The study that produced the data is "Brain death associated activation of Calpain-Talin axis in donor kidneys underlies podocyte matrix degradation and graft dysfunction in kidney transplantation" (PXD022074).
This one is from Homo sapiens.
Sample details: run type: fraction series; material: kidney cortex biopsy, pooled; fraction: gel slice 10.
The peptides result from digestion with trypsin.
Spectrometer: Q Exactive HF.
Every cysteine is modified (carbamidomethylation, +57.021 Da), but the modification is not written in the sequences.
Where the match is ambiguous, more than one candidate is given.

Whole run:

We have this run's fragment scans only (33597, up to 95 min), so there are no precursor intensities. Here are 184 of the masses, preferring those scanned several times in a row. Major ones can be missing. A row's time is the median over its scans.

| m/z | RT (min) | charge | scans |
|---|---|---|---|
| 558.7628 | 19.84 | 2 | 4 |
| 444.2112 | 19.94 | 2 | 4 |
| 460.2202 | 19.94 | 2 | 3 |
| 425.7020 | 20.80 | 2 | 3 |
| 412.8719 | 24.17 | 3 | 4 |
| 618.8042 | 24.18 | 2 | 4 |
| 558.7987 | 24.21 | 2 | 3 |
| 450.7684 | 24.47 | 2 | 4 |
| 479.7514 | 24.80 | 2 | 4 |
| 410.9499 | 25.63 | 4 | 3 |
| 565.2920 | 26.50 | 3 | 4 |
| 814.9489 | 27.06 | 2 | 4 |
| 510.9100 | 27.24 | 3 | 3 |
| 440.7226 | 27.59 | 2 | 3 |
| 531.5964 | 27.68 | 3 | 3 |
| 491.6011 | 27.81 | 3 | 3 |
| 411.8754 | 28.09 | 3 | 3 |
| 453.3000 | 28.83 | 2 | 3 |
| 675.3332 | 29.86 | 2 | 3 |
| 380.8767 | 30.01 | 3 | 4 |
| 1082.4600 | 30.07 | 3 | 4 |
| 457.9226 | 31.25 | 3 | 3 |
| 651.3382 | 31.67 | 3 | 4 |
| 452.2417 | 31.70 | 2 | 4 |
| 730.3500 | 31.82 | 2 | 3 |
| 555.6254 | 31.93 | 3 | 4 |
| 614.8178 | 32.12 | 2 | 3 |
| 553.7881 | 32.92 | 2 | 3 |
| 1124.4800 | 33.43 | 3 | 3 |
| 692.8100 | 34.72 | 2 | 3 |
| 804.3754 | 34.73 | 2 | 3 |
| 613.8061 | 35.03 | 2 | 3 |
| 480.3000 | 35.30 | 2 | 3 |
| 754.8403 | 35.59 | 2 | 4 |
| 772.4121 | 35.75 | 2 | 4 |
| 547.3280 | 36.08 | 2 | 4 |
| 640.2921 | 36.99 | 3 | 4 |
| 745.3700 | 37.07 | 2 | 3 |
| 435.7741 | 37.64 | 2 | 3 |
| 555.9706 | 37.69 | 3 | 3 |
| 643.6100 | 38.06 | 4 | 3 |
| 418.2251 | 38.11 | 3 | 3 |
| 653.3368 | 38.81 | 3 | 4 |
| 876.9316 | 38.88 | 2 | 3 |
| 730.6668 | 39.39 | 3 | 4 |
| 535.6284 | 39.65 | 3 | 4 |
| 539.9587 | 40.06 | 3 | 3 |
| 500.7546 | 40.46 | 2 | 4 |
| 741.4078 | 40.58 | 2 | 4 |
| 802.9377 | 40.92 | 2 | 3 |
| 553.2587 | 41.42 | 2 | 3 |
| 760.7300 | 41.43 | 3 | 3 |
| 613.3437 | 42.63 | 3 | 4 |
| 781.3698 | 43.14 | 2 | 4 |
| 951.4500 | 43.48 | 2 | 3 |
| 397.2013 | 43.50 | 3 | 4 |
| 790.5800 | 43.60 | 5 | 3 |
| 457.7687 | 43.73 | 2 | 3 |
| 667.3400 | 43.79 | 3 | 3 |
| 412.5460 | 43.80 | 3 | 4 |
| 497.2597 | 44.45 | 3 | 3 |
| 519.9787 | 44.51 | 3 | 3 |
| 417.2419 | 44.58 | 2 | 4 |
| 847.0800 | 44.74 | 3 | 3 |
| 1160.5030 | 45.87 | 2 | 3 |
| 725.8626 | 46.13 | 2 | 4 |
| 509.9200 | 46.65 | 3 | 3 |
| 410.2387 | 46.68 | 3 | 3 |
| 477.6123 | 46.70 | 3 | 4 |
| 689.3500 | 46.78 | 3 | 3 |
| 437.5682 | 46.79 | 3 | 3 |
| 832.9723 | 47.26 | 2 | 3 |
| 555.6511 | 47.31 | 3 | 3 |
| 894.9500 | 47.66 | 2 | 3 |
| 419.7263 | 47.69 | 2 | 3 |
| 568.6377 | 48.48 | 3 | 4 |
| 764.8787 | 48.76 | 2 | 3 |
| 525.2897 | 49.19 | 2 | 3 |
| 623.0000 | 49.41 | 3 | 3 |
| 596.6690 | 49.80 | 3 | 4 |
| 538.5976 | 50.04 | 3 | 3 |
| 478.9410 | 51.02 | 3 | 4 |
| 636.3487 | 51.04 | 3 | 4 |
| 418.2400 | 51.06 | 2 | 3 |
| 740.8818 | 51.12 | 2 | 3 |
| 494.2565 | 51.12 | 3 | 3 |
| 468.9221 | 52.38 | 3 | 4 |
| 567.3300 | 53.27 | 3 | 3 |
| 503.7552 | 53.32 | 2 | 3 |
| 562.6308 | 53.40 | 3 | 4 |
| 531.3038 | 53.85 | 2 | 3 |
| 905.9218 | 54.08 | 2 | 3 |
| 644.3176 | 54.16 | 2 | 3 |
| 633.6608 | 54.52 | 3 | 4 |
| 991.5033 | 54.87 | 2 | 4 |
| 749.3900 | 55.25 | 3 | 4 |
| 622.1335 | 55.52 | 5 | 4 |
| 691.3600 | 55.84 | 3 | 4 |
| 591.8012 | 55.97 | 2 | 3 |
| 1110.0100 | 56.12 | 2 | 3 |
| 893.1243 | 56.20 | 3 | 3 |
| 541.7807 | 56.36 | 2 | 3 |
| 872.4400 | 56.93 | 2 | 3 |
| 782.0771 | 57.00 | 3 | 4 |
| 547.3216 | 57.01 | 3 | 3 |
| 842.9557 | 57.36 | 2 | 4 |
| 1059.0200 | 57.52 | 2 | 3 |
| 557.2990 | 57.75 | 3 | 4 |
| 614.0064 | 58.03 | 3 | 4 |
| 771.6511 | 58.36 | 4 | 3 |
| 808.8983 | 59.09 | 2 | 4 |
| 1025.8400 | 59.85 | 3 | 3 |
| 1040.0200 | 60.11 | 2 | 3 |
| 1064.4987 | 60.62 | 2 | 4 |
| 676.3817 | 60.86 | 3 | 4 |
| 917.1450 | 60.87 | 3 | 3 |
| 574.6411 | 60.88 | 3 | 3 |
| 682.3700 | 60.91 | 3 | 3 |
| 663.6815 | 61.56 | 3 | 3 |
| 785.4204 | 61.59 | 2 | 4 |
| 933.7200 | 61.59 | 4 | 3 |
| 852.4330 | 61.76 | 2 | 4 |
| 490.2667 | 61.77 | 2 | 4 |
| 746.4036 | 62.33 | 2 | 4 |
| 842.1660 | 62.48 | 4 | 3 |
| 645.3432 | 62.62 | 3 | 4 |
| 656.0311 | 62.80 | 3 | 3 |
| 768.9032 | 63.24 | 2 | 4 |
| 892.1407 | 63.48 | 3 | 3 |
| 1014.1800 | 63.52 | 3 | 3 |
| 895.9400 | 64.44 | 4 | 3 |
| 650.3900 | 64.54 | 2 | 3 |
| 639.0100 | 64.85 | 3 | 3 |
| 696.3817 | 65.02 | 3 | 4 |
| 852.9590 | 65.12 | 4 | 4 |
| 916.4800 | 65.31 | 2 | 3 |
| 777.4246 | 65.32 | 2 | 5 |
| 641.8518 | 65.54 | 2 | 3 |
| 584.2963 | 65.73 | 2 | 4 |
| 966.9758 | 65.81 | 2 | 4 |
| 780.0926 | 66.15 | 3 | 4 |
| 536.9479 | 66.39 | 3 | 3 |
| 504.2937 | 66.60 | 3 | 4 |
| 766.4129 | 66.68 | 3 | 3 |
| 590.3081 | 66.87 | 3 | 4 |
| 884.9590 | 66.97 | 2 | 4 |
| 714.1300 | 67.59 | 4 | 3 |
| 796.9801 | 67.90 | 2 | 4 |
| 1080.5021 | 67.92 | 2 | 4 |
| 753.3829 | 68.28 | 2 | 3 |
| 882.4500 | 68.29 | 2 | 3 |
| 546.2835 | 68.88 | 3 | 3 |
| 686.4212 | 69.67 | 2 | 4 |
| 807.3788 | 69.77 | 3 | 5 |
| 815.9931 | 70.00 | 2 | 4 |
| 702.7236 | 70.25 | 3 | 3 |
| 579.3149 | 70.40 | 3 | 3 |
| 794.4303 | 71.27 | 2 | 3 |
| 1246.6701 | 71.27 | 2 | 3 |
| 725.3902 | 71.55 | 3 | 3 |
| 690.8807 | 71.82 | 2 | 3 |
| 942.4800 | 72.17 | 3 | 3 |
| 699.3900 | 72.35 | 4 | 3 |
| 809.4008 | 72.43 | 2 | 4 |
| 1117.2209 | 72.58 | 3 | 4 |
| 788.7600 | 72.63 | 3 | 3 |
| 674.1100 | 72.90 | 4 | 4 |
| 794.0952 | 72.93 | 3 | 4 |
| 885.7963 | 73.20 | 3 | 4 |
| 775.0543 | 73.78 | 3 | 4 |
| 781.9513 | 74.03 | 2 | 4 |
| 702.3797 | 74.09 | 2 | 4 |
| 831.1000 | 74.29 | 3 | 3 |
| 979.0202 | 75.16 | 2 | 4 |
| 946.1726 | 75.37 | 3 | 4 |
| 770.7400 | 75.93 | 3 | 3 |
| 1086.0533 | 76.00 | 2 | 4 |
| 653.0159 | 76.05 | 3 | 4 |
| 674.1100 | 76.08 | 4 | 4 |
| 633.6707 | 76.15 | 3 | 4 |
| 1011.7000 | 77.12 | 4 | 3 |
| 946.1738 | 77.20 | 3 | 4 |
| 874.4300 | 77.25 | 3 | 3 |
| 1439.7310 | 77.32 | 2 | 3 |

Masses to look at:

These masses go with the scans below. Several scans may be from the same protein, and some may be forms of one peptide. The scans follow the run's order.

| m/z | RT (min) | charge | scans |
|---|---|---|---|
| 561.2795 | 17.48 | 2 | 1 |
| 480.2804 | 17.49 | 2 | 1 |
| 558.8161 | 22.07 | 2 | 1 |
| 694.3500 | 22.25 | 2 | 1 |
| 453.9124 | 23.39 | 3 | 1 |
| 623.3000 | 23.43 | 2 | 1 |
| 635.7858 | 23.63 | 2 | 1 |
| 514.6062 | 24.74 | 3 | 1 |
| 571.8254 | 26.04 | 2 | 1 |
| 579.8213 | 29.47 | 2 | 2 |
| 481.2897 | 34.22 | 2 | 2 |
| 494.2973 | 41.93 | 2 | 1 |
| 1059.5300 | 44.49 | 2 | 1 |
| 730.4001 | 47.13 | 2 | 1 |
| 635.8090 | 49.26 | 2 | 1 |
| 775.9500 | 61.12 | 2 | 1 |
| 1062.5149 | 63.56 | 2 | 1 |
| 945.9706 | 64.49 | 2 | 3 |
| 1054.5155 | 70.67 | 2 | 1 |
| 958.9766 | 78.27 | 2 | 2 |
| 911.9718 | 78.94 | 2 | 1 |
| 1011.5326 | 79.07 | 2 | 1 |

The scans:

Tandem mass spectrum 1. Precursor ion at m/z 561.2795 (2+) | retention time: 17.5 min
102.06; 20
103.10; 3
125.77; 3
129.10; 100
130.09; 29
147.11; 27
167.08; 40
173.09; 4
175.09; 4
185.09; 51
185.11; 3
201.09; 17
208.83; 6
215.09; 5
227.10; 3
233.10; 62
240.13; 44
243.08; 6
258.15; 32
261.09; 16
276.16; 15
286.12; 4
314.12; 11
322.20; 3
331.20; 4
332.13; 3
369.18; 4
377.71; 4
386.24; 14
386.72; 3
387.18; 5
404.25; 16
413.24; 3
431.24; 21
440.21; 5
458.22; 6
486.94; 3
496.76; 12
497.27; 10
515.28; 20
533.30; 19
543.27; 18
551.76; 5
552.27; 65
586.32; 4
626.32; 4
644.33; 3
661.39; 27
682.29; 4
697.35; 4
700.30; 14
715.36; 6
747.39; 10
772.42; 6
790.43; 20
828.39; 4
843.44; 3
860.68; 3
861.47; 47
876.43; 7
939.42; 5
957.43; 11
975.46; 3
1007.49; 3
Annotated peaks: 147.11 [y1 +K], 276.16 [y2 +E], 404.25 [y3 +K], 533.30 [y4 +E], 661.39 [y5 +K], 331.20 [y5^2+], 790.43 [y6 +E], 861.47 [y7 +A], 431.24 [y7^2+], 496.76 [y8^2+ +M], 261.09 [b2 +EM], 332.13 [b3 +A], 129.10 [y1-H2O], 130.09 [y1-NH3], 258.15 [y2-H2O], 386.24 [y3-H2O], 515.28 [y4-H2O], 322.20 [y5-H2O^2+], 772.42 [y6-H2O], 386.72 [y6-H2O^2+], 243.08 [b2-H2O], 314.12 [b3-H2O], 700.30 [b6-H2O], 828.39 [b7-H2O], 957.43 [b8-H2O], 102.06 [a1], 233.10 [a2], 552.27 [precursor-H2O^2+], 173.09 [internal AE-CO], 201.09 [internal AE], 458.22 [internal AEKE]
Peptide candidates:
1. EMAEKEKEK (99%)
Protein: Moesin (MSN, P26038)

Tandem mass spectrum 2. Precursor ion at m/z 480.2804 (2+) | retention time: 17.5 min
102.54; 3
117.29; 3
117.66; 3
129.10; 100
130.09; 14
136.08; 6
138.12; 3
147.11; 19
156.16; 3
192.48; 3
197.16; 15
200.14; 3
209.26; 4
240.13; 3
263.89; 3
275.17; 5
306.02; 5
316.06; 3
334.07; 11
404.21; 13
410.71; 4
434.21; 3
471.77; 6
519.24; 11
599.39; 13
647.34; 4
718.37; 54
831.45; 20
Annotated peaks: 147.11 [y1 +K], 275.17 [y3 +GA], 404.21 [y4 +E], 519.24 [y5 +D], 647.34 [y6 +K], 718.37 [y7 +A], 831.45 [y8 +I], 129.10 [y1-H2O], 130.09 [y1-NH3], 200.14 [y2-H2O], 471.77 [precursor-NH3^2+]
Peptide candidates:
1. KIAKDEGAK (99%)
Protein: ADP/ATP translocase 1 (SLC25A4, P12235)

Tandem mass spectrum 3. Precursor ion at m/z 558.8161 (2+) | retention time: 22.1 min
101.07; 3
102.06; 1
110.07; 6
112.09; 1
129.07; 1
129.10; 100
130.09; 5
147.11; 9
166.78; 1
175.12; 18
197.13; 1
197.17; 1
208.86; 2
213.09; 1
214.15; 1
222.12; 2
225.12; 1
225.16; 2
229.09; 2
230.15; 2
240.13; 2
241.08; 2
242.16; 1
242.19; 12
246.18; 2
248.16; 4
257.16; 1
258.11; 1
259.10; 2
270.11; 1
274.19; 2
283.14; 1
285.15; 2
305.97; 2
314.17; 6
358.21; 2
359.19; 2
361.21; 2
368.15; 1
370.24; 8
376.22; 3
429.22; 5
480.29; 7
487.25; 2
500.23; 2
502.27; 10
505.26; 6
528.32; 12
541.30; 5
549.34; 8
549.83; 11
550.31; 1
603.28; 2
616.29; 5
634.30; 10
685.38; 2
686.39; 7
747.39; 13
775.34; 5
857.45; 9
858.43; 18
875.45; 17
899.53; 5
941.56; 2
Annotated peaks: 147.11 [y1 +K], 248.16 [y2 +T], 376.22 [y3 +Q], 505.26 [y4 +E], 634.30 [y5 +E], 747.39 [y6 +I], 875.45 [y7 +Q], 502.27 [y8^2+ +K], 242.19 [b2 +LK], 370.24 [b3 +Q], 129.10 [y1-H2O], 130.09 [y1-NH3], 230.15 [y2-H2O], 358.21 [y3-H2O], 359.19 [y3-NH3], 487.25 [y4-H2O], 616.29 [y5-H2O], 858.43 [y7-NH3], 429.22 [y7-H2O^2+], 225.16 [b2-NH3], 550.31 [precursor-NH3^2+], 500.23 [internal QIEE], 101.07 [immonium Q], 102.06 [immonium E]
Peptide candidates:
1. LKQIEEQTK (99%)
Protein: Moesin (MSN, P26038)

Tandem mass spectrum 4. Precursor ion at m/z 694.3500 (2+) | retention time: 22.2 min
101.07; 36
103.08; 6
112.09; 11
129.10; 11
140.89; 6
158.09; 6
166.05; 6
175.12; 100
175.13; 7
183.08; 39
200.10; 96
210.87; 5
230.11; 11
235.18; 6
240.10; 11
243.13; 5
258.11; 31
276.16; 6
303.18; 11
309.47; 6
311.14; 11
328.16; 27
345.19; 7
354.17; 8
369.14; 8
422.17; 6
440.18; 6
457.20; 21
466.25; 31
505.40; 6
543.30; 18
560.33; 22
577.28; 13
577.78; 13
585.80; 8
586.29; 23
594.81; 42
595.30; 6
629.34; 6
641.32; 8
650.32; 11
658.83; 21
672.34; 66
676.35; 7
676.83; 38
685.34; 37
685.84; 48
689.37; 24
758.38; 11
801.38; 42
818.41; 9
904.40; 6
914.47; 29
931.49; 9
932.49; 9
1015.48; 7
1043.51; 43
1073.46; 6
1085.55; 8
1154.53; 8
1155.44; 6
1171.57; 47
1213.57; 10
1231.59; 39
Annotated peaks: 175.12 [y1 +R], 560.33 [y4 +QTR], 689.37 [y5 +E], 345.19 [y5^2+], 818.41 [y6 +E], 931.49 [y7 +L], 466.25 [y7^2+], 594.81 [y9^2+ +QE], 658.83 [y10^2+ +Q], 200.10 [b2 +AQ], 328.16 [b3 +Q], 457.20 [b4 +E], 158.09 [y1-NH3], 543.30 [y4-NH3], 672.34 [y5-NH3], 801.38 [y6-NH3], 914.47 [y7-NH3], 1043.51 [y8-NH3], 1171.57 [y9-NH3], 585.80 [y9-H2O^2+], 586.29 [y9-NH3^2+], 650.32 [y10-NH3^2+], 183.08 [b2-NH3], 311.14 [b3-NH3], 440.18 [b4-NH3], 685.84 [precursor-NH3^2+], 230.11 [internal QT], 240.10 [internal QE-H2O], 243.13 [internal EL], 258.11 [internal QE], 101.07 [immonium Q], 112.09 [immonium R-NH3], 932.49 [y7 13C]
Peptide candidates:
1. AQQELEEQTRR (99%)
Protein: Moesin (MSN, P26038)

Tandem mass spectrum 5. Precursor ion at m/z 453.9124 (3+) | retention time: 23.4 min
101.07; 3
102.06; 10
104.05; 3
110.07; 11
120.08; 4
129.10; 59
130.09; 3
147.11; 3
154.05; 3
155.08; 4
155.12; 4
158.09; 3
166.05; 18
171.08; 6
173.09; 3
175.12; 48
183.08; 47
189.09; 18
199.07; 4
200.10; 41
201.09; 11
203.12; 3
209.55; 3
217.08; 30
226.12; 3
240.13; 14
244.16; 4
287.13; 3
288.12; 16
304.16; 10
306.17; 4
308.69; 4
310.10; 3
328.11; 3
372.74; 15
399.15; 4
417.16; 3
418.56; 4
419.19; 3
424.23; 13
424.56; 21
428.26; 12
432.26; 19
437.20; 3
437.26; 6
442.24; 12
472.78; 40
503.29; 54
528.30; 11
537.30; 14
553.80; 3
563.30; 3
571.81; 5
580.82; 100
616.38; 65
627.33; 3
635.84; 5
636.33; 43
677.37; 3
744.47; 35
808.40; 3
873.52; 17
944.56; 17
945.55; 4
Annotated peaks: 175.12 [y1 +R], 304.16 [y2 +E], 432.26 [y3 +K], 503.29 [y4 +A], 616.38 [y5 +L], 308.69 [y5^2+], 744.47 [y6 +K], 372.74 [y6^2+], 873.52 [y7 +E], 437.26 [y7^2+], 472.78 [y8^2+ +A], 537.30 [y9^2+ +E], 580.82 [y10^2+ +S], 200.10 [b2 +AQ], 287.13 [b3 +S], 158.09 [y1-NH3], 428.26 [y7-H2O^2+], 528.30 [y9-H2O^2+], 571.81 [y10-H2O^2+], 635.84 [y11-H2O^2+], 636.33 [y11-NH3^2+], 183.08 [b2-NH3], 399.15 [b4-NH3], 173.09 [internal EA-CO], 189.09 [internal SE-CO], 199.07 [internal SE-H2O], 201.09 [internal EA], 217.08 [internal SE], 288.12 [internal SEA], 417.16 [internal SEAE], 101.07 [immonium Q], 102.06 [immonium E]
Peptide candidates:
1. AQSEAEKLAKER (99%)
Protein: Moesin (MSN, P26038)

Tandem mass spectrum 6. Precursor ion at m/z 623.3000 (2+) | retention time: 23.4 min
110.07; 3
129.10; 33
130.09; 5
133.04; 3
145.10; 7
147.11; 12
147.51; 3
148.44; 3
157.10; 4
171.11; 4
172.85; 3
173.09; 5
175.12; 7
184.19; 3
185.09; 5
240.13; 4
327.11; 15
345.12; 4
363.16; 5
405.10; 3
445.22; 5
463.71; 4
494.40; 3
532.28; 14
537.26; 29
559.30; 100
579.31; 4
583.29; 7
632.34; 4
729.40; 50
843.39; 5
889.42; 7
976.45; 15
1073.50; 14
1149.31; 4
Annotated peaks: 147.11 [y1 +K], 632.34 [y5], 729.40 [y6 +P], 889.42 [y7 +C], 445.22 [y7^2+], 976.45 [y8 +S], 1073.50 [y9 +P], 537.26 [y9^2+], 173.09 [b2 +AT], 129.10 [y1-H2O], 130.09 [y1-NH3], 145.10 [a2], 327.11 [internal PSC-H2O], 345.12 [internal PSC], 583.29 [internal PPEMK], 133.04 [immonium C(cam)]
Peptide candidates:
1. ATPSCPPEMKK (99%)
Protein: Transmembrane protein 214 (TMEM214, Q6NUQ4)

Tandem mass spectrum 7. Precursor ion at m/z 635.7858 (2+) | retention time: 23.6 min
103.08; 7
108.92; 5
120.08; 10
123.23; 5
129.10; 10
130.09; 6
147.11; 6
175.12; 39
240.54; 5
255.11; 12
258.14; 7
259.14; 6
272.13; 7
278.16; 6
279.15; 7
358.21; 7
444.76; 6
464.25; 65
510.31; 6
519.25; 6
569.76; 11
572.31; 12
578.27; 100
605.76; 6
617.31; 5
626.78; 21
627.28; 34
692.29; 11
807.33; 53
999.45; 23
Annotated peaks: 175.12 [y1 +R], 464.25 [y4 +STT], 999.45 [y9], 578.27 [y10^2+ +R], 272.13 [b2 +DR], 692.29 [b6], 807.33 [b7 +D], 259.14 [y2-NH3], 569.76 [y10-NH3^2+], 255.11 [b2-NH3], 626.78 [precursor-H2O^2+], 627.28 [precursor-NH3^2+], 120.08 [immonium F]
Peptide candidates:
1. DRGSFEDSTTR (99%)
Protein: cGMP-dependent protein kinase 1 (PRKG1, Q13976)

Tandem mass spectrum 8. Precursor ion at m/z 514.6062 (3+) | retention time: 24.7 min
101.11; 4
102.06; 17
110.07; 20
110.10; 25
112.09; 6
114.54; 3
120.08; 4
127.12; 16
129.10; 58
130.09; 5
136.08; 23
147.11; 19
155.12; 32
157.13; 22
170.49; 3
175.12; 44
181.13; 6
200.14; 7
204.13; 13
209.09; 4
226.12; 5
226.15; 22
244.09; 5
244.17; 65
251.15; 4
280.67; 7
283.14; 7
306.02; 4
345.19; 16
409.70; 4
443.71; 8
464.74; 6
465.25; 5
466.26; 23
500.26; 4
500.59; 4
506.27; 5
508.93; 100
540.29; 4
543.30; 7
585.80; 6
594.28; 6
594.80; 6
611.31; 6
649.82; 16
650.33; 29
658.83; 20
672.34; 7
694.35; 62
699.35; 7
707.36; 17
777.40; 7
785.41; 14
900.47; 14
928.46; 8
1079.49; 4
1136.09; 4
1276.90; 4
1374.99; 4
Compared with scan 4, the neutral mass is about 154.11 Da heavier. The peaks in common include scan 4's y1, y5^2+, y7^2+, y9^2+ and y10^2+. Moved by the same mass: that scan's b4 to 611.31 (b5 here).
Annotated peaks: 175.12 [y1 +R], 280.67 [y4^2+ +QTR], 345.19 [y5^2+ +E], 409.70 [y6^2+ +E], 466.26 [y7^2+ +L], 594.80 [y9^2+ +QE], 658.83 [y10^2+ +Q], 694.35 [y11^2+ +A], 155.12 [b1 +(+26)-K], 226.15 [b2 +A], 611.31 [b5 +QQE], 543.30 [y4-NH3], 672.34 [y5-NH3], 585.80 [y9-H2O^2+], 649.82 [y10-H2O^2+], 465.25 [b4-NH3], 594.28 [b5-NH3], 127.12 [a1], 508.93 [precursor-NH3^3+], 101.11 [immonium K], 102.06 [immonium E], 112.09 [immonium R-NH3]
Peptide candidates:
1. (+26)-KAQQELEEQTRR (85%)
Protein: Moesin (MSN, P26038)

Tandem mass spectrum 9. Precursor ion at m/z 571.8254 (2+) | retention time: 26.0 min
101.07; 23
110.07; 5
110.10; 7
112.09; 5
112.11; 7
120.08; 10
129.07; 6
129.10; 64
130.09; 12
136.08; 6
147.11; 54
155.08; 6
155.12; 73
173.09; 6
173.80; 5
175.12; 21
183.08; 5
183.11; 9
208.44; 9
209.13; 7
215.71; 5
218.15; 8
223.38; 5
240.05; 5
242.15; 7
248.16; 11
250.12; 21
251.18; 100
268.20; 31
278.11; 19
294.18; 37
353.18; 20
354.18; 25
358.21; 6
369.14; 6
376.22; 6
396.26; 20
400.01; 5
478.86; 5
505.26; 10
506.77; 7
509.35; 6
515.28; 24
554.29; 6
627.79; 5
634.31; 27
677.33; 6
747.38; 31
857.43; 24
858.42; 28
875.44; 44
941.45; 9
Against scan 3, the neutral mass is about 26.02 Da heavier. Recurring here: scan 3's y1, y2, y3, y4, y5, y6 and y7. Shifted by that mass: that scan's b2 to 268.20, b3 to 396.26.
Annotated peaks: 147.11 [y1 +K], 248.16 [y2 +T], 376.22 [y3 +Q], 505.26 [y4 +E], 634.31 [y5 +E], 747.38 [y6 +I], 875.44 [y7 +Q], 268.20 [b2 +(+26)-LK], 396.26 [b3 +Q], 509.35 [b4 +I], 129.10 [y1-H2O], 130.09 [y1-NH3], 358.21 [y3-H2O], 857.43 [y7-H2O], 858.42 [y7-NH3], 251.18 [b2-NH3], 112.11 [a1], 242.15 [internal QI], 101.07 [immonium Q]
Peptide candidates:
1. (+26)-LKQIEEQTK (65%)
Protein: Moesin (MSN, P26038), if the peptide is right

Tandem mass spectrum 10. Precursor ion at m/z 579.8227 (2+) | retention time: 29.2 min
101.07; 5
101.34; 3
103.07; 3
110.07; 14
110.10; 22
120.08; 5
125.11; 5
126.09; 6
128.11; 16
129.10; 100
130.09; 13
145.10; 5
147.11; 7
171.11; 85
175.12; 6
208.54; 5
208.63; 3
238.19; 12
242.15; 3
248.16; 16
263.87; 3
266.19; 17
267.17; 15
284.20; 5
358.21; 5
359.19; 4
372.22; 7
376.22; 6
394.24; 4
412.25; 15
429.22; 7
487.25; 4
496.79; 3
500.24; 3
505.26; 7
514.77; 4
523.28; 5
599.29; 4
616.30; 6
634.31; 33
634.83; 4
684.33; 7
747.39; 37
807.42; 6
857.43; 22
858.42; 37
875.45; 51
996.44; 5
Relative to scan 3, the neutral mass is about 42.01 Da heavier. Recurring here: scan 3's y1, y2, y3, y4, y5, y6 and y7. Shifted by that mass, divided by the ion's charge: that scan's b2 to 284.20, b3 to 412.25, y8^2+ to 523.28.
Annotated peaks: 147.11 [y1 +K], 248.16 [y2 +T], 376.22 [y3 +Q], 505.26 [y4 +E], 634.31 [y5 +E], 747.39 [y6 +I], 875.45 [y7 +Q], 523.28 [y8^2+ +K(ac)], 284.20 [b2 +LK(ac)], 412.25 [b3 +Q], 129.10 [y1-H2O], 130.09 [y1-NH3], 358.21 [y3-H2O], 359.19 [y3-NH3], 487.25 [y4-H2O], 616.30 [y5-H2O], 857.43 [y7-H2O], 858.42 [y7-NH3], 429.22 [y7-H2O^2+], 514.77 [y8-NH3^2+], 266.19 [b2-H2O], 267.17 [b2-NH3], 394.24 [b3-H2O], 500.24 [internal QIEE], 101.07 [immonium Q], 126.09 [immonium K(ac)-NH3]
Peptide candidates:
1. LK(ac)QIEEQTK (50%)
2. (ac)-LKQIEEQTK (40%)
Protein: Moesin (MSN, P26038)

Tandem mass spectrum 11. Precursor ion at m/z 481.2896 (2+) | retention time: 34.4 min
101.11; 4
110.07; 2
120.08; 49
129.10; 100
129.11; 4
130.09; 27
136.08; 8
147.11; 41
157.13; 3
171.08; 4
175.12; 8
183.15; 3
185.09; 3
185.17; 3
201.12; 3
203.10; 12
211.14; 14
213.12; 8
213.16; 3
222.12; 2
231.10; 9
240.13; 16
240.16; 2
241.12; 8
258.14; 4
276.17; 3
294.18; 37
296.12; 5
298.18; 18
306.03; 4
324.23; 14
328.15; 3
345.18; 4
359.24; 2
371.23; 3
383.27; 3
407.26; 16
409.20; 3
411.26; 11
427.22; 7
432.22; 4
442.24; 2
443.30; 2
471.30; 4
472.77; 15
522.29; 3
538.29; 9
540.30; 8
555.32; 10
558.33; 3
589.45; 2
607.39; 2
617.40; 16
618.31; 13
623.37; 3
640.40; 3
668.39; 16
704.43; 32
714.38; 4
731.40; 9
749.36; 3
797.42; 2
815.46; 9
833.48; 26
Annotated peaks: 147.11 [y1 +K], 294.18 [y2 +F], 407.26 [y3 +L], 617.40 [y5 +PL], 704.43 [y6 +S], 833.48 [y7 +E], 258.14 [b2 +KE], 345.18 [b3 +S], 442.24 [b4 +P], 555.32 [b5 +L], 668.39 [b6 +L], 815.46 [b7 +F], 129.10 [y1-H2O], 130.09 [y1-NH3], 276.17 [y2-H2O], 240.13 [b2-H2O], 241.12 [b2-NH3], 328.15 [b3-NH3], 538.29 [b5-NH3], 101.11 [a1], 472.77 [precursor-NH3^2+], 183.15 [internal PL-CO], 185.09 [internal SP], 211.14 [internal PL], 298.18 [internal SPL], 324.23 [internal PLL], 411.26 [internal SPLL], 427.22 [internal ESPL], 471.30 [internal PLLF], 120.08 [immonium F]
Peptide candidates:
1. KESPLLFK (99%)
Protein: Moesin (MSN, P26038)

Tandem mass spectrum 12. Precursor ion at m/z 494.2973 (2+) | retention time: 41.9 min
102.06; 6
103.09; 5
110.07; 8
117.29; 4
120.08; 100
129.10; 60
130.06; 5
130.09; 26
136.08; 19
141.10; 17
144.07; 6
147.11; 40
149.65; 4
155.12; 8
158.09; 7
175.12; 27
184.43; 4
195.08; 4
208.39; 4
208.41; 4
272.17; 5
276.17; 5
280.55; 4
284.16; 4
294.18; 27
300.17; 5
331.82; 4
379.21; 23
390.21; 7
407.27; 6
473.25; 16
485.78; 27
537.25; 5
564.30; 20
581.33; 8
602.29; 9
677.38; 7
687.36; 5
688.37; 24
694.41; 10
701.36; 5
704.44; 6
Compared with scan 11, this peptide measures about 26.02 Da heavier. The peaks in common include that scan's y1, y2, y3 and y6. Shifted by that mass: that scan's b2 to 284.16, b5 to 581.33, b6 to 694.41.
Annotated peaks: 147.11 [y1 +K], 294.18 [y2 +F], 407.27 [y3 +L], 704.44 [y6 +SPL], 155.12 [b1 +(+26)-K], 284.16 [b2 +E], 581.33 [b5 +SPL], 694.41 [b6 +L], 129.10 [y1-H2O], 130.09 [y1-NH3], 276.17 [y2-H2O], 564.30 [b5-NH3], 677.38 [b6-NH3], 485.78 [precursor-NH3^2+], 102.06 [immonium E], 120.08 [immonium F]
Peptide candidates:
1. (+26)-KESPLLFK (85%)
Protein: Moesin (MSN, P26038)

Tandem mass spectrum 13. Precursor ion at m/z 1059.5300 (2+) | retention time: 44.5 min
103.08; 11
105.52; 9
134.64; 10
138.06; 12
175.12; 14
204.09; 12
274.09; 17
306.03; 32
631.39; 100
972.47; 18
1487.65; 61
Annotated peaks: 175.12 [y1 +R], 631.39 [y5], 972.47 [b9], 1487.65 [b14]
Peptide candidates:
1. GTVNVTREDSPSEDPVFLR (60%)
Protein: cGMP-dependent protein kinase 1 (PRKG1, Q13976), if the peptide is right

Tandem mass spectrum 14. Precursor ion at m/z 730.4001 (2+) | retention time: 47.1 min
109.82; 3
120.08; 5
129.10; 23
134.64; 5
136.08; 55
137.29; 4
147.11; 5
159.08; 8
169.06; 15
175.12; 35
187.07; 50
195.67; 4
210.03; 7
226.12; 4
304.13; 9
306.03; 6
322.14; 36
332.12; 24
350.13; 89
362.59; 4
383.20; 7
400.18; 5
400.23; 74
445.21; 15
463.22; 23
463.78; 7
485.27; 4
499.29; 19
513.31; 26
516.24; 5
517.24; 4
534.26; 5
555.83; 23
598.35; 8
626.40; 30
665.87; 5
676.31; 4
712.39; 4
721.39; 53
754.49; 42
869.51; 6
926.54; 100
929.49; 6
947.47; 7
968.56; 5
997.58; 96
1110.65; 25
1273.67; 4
Annotated peaks: 175.12 [y1 +R], 400.23 [y3 +PQ], 513.31 [y4 +L], 626.40 [y5 +L], 754.49 [y6 +K], 869.51 [y7 +D], 926.54 [y8 +G], 463.78 [y8^2+], 997.58 [y9 +A], 499.29 [y9^2+], 1110.65 [y10 +L], 555.83 [y10^2+], 665.87 [y12^2+ +GY], 187.07 [b2 +(ac)-SG], 350.13 [b3 +Y], 463.22 [b4 +L], 534.26 [b5 +A], 947.47 [b9], 383.20 [y3-NH3], 169.06 [b2-H2O], 332.12 [b3-H2O], 445.21 [b4-H2O], 516.24 [b5-H2O], 929.49 [b9-H2O], 159.08 [a2], 322.14 [a3], 721.39 [precursor-H2O^2+], 226.12 [internal PQ], 136.08 [immonium Y]
Peptide candidates:
1. (ac)-SGYLAGDKLLPQR (85%)
Protein: Moesin (MSN, P26038)

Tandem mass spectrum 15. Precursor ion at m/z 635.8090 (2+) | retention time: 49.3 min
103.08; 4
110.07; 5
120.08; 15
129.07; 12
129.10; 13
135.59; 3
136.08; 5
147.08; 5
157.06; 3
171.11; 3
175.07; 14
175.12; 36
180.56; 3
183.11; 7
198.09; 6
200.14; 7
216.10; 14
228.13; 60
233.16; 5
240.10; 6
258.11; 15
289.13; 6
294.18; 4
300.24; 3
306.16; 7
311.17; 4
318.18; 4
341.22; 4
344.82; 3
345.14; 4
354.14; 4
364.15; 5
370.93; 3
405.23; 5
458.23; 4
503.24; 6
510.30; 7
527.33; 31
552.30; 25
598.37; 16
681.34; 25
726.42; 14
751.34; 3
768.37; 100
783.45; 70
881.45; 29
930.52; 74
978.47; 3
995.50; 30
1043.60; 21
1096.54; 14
Annotated peaks: 175.12 [y1 +R], 306.16 [y2 +M], 405.23 [y3 +V], 552.30 [y4 +F], 681.34 [y5 +E], 768.37 [y6 +S], 881.45 [y7 +L], 995.50 [y8 +N], 1096.54 [y9 +T], 175.07 [b2 +SS], 503.24 [b5 +TNL], 289.13 [y2-NH3], 751.34 [y6-NH3], 978.47 [y8-NH3], 157.06 [b2-H2O], 258.11 [b3-H2O], 147.08 [a2], 198.09 [internal TN-H2O], 216.10 [internal TN], 120.08 [immonium F]
Peptide candidates:
1. SSTNLSEFVMR (99%)
Protein: FAST kinase domain-containing protein 5, mitochondrial (FASTKD5, Q7L8L6)
Likely interfering peptide: GAVLFGQAPGVVR, 2+, precursor 635.87. Ions: 129.07 [b2], 228.13 [b3], 341.22 [b4], 527.33 [y5], 598.37 [y6], 726.42 [y7], 783.45 [y8], 930.52 [y9], 1043.60 [y10]

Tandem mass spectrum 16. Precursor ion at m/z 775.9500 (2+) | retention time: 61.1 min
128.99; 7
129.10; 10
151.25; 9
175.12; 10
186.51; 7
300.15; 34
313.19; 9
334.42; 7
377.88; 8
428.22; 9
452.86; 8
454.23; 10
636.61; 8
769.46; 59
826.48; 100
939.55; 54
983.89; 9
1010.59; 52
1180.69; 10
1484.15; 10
Annotated peaks: 175.12 [y1 +R], 769.46 [y7], 826.48 [y8 +G], 939.55 [y9 +L], 1010.59 [y10 +A], 1180.69 [y12 +GL], 300.15 [b3 +ALD], 428.22 [b5 +AG]
Peptide candidates:
1. ALDAGLALGPSSPLLR (99%)
Protein: BLOC-2 complex member HPS6 (HPS6, Q86YV9)

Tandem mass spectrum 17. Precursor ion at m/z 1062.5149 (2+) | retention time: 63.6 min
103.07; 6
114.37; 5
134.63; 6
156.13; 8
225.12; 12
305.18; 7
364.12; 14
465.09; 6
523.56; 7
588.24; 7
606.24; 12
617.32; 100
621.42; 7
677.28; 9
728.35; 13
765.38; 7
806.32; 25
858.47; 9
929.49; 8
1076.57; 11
Annotated peaks: 305.18 [y3 +TGK], 617.32 [y6 +PNT], 858.47 [y8 +IQ], 929.49 [y9 +A], 1076.57 [y10 +F], 606.24 [b5], 677.28 [b6 +A], 806.32 [b7 +E], 728.35 [y7-NH3], 225.12 [b2-H2O], 588.24 [b5-H2O], 364.12 [internal TM(ox)D]
Peptide candidates:
1. (ac)-VTTM(ox)DAELEFAIQPNTTGK (40%)
Protein: Moesin (MSN, P26038) (or a close relative), if the peptide is right

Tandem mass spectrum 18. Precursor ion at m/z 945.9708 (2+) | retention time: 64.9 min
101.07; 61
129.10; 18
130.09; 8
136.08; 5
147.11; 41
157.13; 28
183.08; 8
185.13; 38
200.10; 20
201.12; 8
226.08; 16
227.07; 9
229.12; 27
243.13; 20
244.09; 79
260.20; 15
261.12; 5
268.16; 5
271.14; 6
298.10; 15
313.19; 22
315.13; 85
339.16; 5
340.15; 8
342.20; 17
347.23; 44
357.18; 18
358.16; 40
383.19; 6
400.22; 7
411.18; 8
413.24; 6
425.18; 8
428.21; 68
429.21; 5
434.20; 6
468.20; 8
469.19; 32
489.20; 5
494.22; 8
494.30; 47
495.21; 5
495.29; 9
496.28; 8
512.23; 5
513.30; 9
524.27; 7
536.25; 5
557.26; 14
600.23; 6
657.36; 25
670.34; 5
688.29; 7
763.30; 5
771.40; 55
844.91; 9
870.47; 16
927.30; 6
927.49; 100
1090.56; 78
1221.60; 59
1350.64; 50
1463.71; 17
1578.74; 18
Annotated peaks: 147.11 [y1 +K], 260.20 [y2 +I], 347.23 [y3 +S], 494.30 [y4 +F], 657.36 [y5 +Y], 771.40 [y6 +N], 870.47 [y7 +V], 927.49 [y8 +G], 1090.56 [y9 +Y], 1221.60 [y10 +M], 1350.64 [y11 +E], 1463.71 [y12 +L], 1578.74 [y13 +D], 185.13 [b2 +IA], 313.19 [b3 +Q], 428.21 [b4 +D], 670.34 [b6 +LE], 129.10 [y1-H2O], 130.09 [y1-NH3], 844.91 [y14-H2O^2+], 411.18 [b4-NH3], 524.27 [b5-NH3], 157.13 [a2], 400.22 [a4], 200.10 [internal AQ], 201.12 [internal SI], 229.12 [internal DL], 243.13 [internal LE], 244.09 [internal QD], 271.14 [internal GVN], 315.13 [internal AQD], 340.15 [internal DLE-H2O], 357.18 [internal QDL], 358.16 [internal DLE], 425.18 [internal NYF], 489.20 [internal DLEM], 101.07 [immonium Q], 136.08 [immonium Y]
Peptide candidates:
1. IAQDLEMYGVNYFSIK (99%)
Protein: Moesin (MSN, P26038)

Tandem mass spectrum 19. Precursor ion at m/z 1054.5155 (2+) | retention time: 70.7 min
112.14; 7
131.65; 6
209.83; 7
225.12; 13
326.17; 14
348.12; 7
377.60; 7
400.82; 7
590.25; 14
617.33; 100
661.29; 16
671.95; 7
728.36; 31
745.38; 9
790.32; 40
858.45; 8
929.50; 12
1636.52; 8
Annotated peaks: 617.33 [y6], 745.38 [y7 +Q], 858.45 [y8 +I], 929.50 [y9 +A], 590.25 [b5], 661.29 [b6 +A], 790.32 [b7 +E], 728.36 [y7-NH3]
Peptide candidates:
1. (+26)-VTTM(ox)DAELEFAIQPNTTGK (40%)
Protein: Moesin (MSN, P26038) (or a close relative), if the peptide is right

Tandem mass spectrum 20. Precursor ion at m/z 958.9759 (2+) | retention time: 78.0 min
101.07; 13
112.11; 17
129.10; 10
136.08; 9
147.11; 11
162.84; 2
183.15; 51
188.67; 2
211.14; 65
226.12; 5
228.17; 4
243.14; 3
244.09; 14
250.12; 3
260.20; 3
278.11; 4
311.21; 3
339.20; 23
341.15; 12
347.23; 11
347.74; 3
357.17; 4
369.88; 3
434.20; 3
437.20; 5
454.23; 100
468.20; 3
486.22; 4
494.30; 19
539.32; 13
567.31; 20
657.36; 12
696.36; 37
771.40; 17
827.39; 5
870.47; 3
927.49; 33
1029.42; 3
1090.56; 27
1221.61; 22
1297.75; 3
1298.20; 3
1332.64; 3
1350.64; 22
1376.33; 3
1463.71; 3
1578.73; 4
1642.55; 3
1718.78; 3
Compared with scan 18, the neutral mass is about 26.01 Da heavier. Shared peaks include scan 18's y6, y7, y8, y9, y10, y11, y12 and y13. Shifted by that mass: scan 18's b2 to 211.14, b3 to 339.20, b4 to 454.23, b6 to 696.36.
Annotated peaks: 147.11 [y1 +K], 260.20 [y2 +I], 347.23 [y3 +S], 494.30 [y4 +F], 657.36 [y5 +Y], 771.40 [y6 +N], 870.47 [y7 +V], 927.49 [y8 +G], 1090.56 [y9 +Y], 1221.61 [y10 +M], 1350.64 [y11 +E], 1463.71 [y12 +L], 1578.73 [y13 +D], 211.14 [b2 +(+26)-IA], 339.20 [b3 +Q], 454.23 [b4 +D], 567.31 [b5 +L], 696.36 [b6 +E], 827.39 [b7 +M], 129.10 [y1-H2O], 1332.64 [y11-H2O], 437.20 [b4-NH3], 112.11 [a1], 183.15 [a2], 311.21 [a3], 539.32 [a5], 243.14 [internal LE], 244.09 [internal QD], 250.12 [internal NY-CO], 278.11 [internal NY], 357.17 [internal QDL], 434.20 [internal YGVN], 486.22 [internal QDLE], 101.07 [immonium Q], 136.08 [immonium Y]
Peptide candidates:
1. (+26)-IAQDLEMYGVNYFSIK (90%)
Protein: Moesin (MSN, P26038)

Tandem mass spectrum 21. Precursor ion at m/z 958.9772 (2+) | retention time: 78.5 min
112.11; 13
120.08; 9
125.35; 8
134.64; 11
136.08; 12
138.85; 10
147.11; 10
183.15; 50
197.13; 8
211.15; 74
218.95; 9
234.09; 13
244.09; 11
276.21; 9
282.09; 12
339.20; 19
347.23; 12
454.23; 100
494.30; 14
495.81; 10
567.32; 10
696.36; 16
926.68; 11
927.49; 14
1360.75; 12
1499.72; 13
Same precursor as scan 20 and at about the same time. Recurring here: that scan's b3, b4, b5, b6, y1, y3, y4 and y8.
Annotated peaks: 147.11 [y1 +K], 347.23 [y3 +SI], 494.30 [y4 +F], 927.49 [y8], 211.15 [b2 +(+26)-IA], 339.20 [b3 +Q], 454.23 [b4 +D], 567.32 [b5 +L], 696.36 [b6 +E], 112.11 [a1], 183.15 [a2], 244.09 [internal QD], 120.08 [immonium F], 136.08 [immonium Y]
Peptide candidates:
1. (+26)-IAQDLEMYGVNYFSIK (90%)
Protein: Moesin (MSN, P26038)

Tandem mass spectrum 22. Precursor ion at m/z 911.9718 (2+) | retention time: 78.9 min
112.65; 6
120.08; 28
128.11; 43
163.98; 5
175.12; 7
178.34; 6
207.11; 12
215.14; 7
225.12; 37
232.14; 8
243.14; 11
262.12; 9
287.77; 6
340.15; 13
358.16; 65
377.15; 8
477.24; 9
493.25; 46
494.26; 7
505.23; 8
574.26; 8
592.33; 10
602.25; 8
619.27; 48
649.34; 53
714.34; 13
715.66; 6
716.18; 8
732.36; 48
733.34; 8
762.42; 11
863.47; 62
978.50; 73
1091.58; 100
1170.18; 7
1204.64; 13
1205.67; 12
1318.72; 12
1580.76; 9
Annotated peaks: 175.12 [y1 +R], 232.14 [y2 +G], 493.25 [y5 +GGF], 592.33 [y6 +V], 649.34 [y7 +G], 762.42 [y8 +L], 863.47 [y9 +T], 978.50 [y10 +D], 1091.58 [y11 +I], 1318.72 [y13 +NI], 243.14 [b2 +(ac)-LS], 358.16 [b3 +D], 505.23 [b4 +F], 619.27 [b5 +N], 732.36 [b6 +I], 225.12 [b2-H2O], 340.15 [b3-H2O], 602.25 [b5-NH3], 714.34 [b6-H2O], 128.11 [a1], 215.14 [a2], 262.12 [internal FN], 377.15 [internal DFN], 120.08 [immonium F]
Peptide candidates:
1. (ac)-LSDFNIIDTLGVGGFGR (90%)
Protein: cGMP-dependent protein kinase 1 (PRKG1, Q13976)

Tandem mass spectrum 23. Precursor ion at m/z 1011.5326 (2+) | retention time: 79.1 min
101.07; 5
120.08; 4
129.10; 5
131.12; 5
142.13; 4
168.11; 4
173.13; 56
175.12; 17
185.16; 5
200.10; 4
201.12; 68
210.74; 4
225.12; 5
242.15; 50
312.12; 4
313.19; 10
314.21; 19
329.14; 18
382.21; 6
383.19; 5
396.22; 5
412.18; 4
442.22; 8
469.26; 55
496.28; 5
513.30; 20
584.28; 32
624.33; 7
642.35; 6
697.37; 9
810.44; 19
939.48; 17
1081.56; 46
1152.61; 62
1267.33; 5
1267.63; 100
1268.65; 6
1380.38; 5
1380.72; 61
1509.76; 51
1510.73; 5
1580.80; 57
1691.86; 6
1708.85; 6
Annotated peaks: 175.12 [y1 +R], 469.26 [y3 +FF], 584.28 [y4 +D], 697.37 [y5 +I], 810.44 [y6 +L], 939.48 [y7 +E], 1081.56 [y9 +AA], 1152.61 [y10 +A], 1267.63 [y11 +D], 1380.72 [y12 +I], 1509.76 [y13 +E], 1580.80 [y14 +A], 1708.85 [y15 +Q], 201.12 [b2 +TV], 314.21 [b3 +I], 513.30 [b5 +QA], 642.35 [b6 +E], 496.28 [b5-NH3], 624.33 [b6-H2O], 173.13 [a2], 200.10 [internal QA], 242.15 [internal IQ], 313.19 [internal IQA], 329.14 [internal QAE], 101.07 [immonium Q], 120.08 [immonium F]
Peptide candidates:
1. TVIQAEIDAAAELIDFFR (99%)
Protein: Delta-1-pyrroline-5-carboxylate dehydrogenase, mitochondrial (ALDH4A1, P30038)

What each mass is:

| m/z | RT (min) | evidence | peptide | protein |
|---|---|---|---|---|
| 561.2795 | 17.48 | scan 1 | EMAEKEKEK | MSN |
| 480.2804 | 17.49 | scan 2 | KIAKDEGAK | SLC25A4 |
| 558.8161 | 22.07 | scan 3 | LKQIEEQTK | MSN |
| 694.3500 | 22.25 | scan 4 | AQQELEEQTRR | MSN |
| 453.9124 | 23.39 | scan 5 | AQSEAEKLAKER | MSN |
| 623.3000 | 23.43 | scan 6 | ATPSCPPEMKK | TMEM214 |
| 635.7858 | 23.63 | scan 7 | DRGSFEDSTTR | PRKG1 |
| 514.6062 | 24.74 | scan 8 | (+26)-KAQQELEEQTRR | MSN |
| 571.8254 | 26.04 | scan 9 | (+26)-LKQIEEQTK (uncertain) | MSN, if the peptide is right |
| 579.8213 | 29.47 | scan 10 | LK(ac)QIEEQTK (site uncertain) | MSN |
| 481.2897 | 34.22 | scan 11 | KESPLLFK | MSN |
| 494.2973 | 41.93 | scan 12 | (+26)-KESPLLFK | MSN |
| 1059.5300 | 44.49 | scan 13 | GTVNVTREDSPSEDPVFLR (uncertain) | PRKG1, if the peptide is right |
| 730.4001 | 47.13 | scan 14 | (ac)-SGYLAGDKLLPQR | MSN |
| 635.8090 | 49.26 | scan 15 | SSTNLSEFVMR | FASTKD5 |
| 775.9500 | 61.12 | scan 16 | ALDAGLALGPSSPLLR | HPS6 |
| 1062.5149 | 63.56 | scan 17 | (ac)-VTTM(ox)DAELEFAIQPNTTGK (only a guess) | MSN (or a close relative), if the peptide is right |
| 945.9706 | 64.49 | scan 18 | IAQDLEMYGVNYFSIK | MSN |
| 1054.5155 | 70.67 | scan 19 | (+26)-VTTM(ox)DAELEFAIQPNTTGK (only a guess) | MSN (or a close relative), if the peptide is right |
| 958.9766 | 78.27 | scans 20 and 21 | (+26)-IAQDLEMYGVNYFSIK | MSN |
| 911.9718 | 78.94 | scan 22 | (ac)-LSDFNIIDTLGVGGFGR | PRKG1 |
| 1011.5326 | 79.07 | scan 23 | TVIQAEIDAAAELIDFFR | ALDH4A1 |

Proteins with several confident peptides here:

- Scans 1, 3, 4, 5, 8, 10, 11, 12, 14, 18, 20 and 21: 8 peptides of Moesin (MSN, P26038). These scans cover residues 72-79, 144-156, 194-209, 331-339, 351-371 and 382-393 of its 577 residues. Scans 9, 17 and 19 may belong here too.
- Scans 7 and 22: 2 peptides of cGMP-dependent protein kinase 1 (PRKG1, Q13976). These scans cover residues 357-373 and 452-462 of its 671 residues. Scan 13 may belong here too.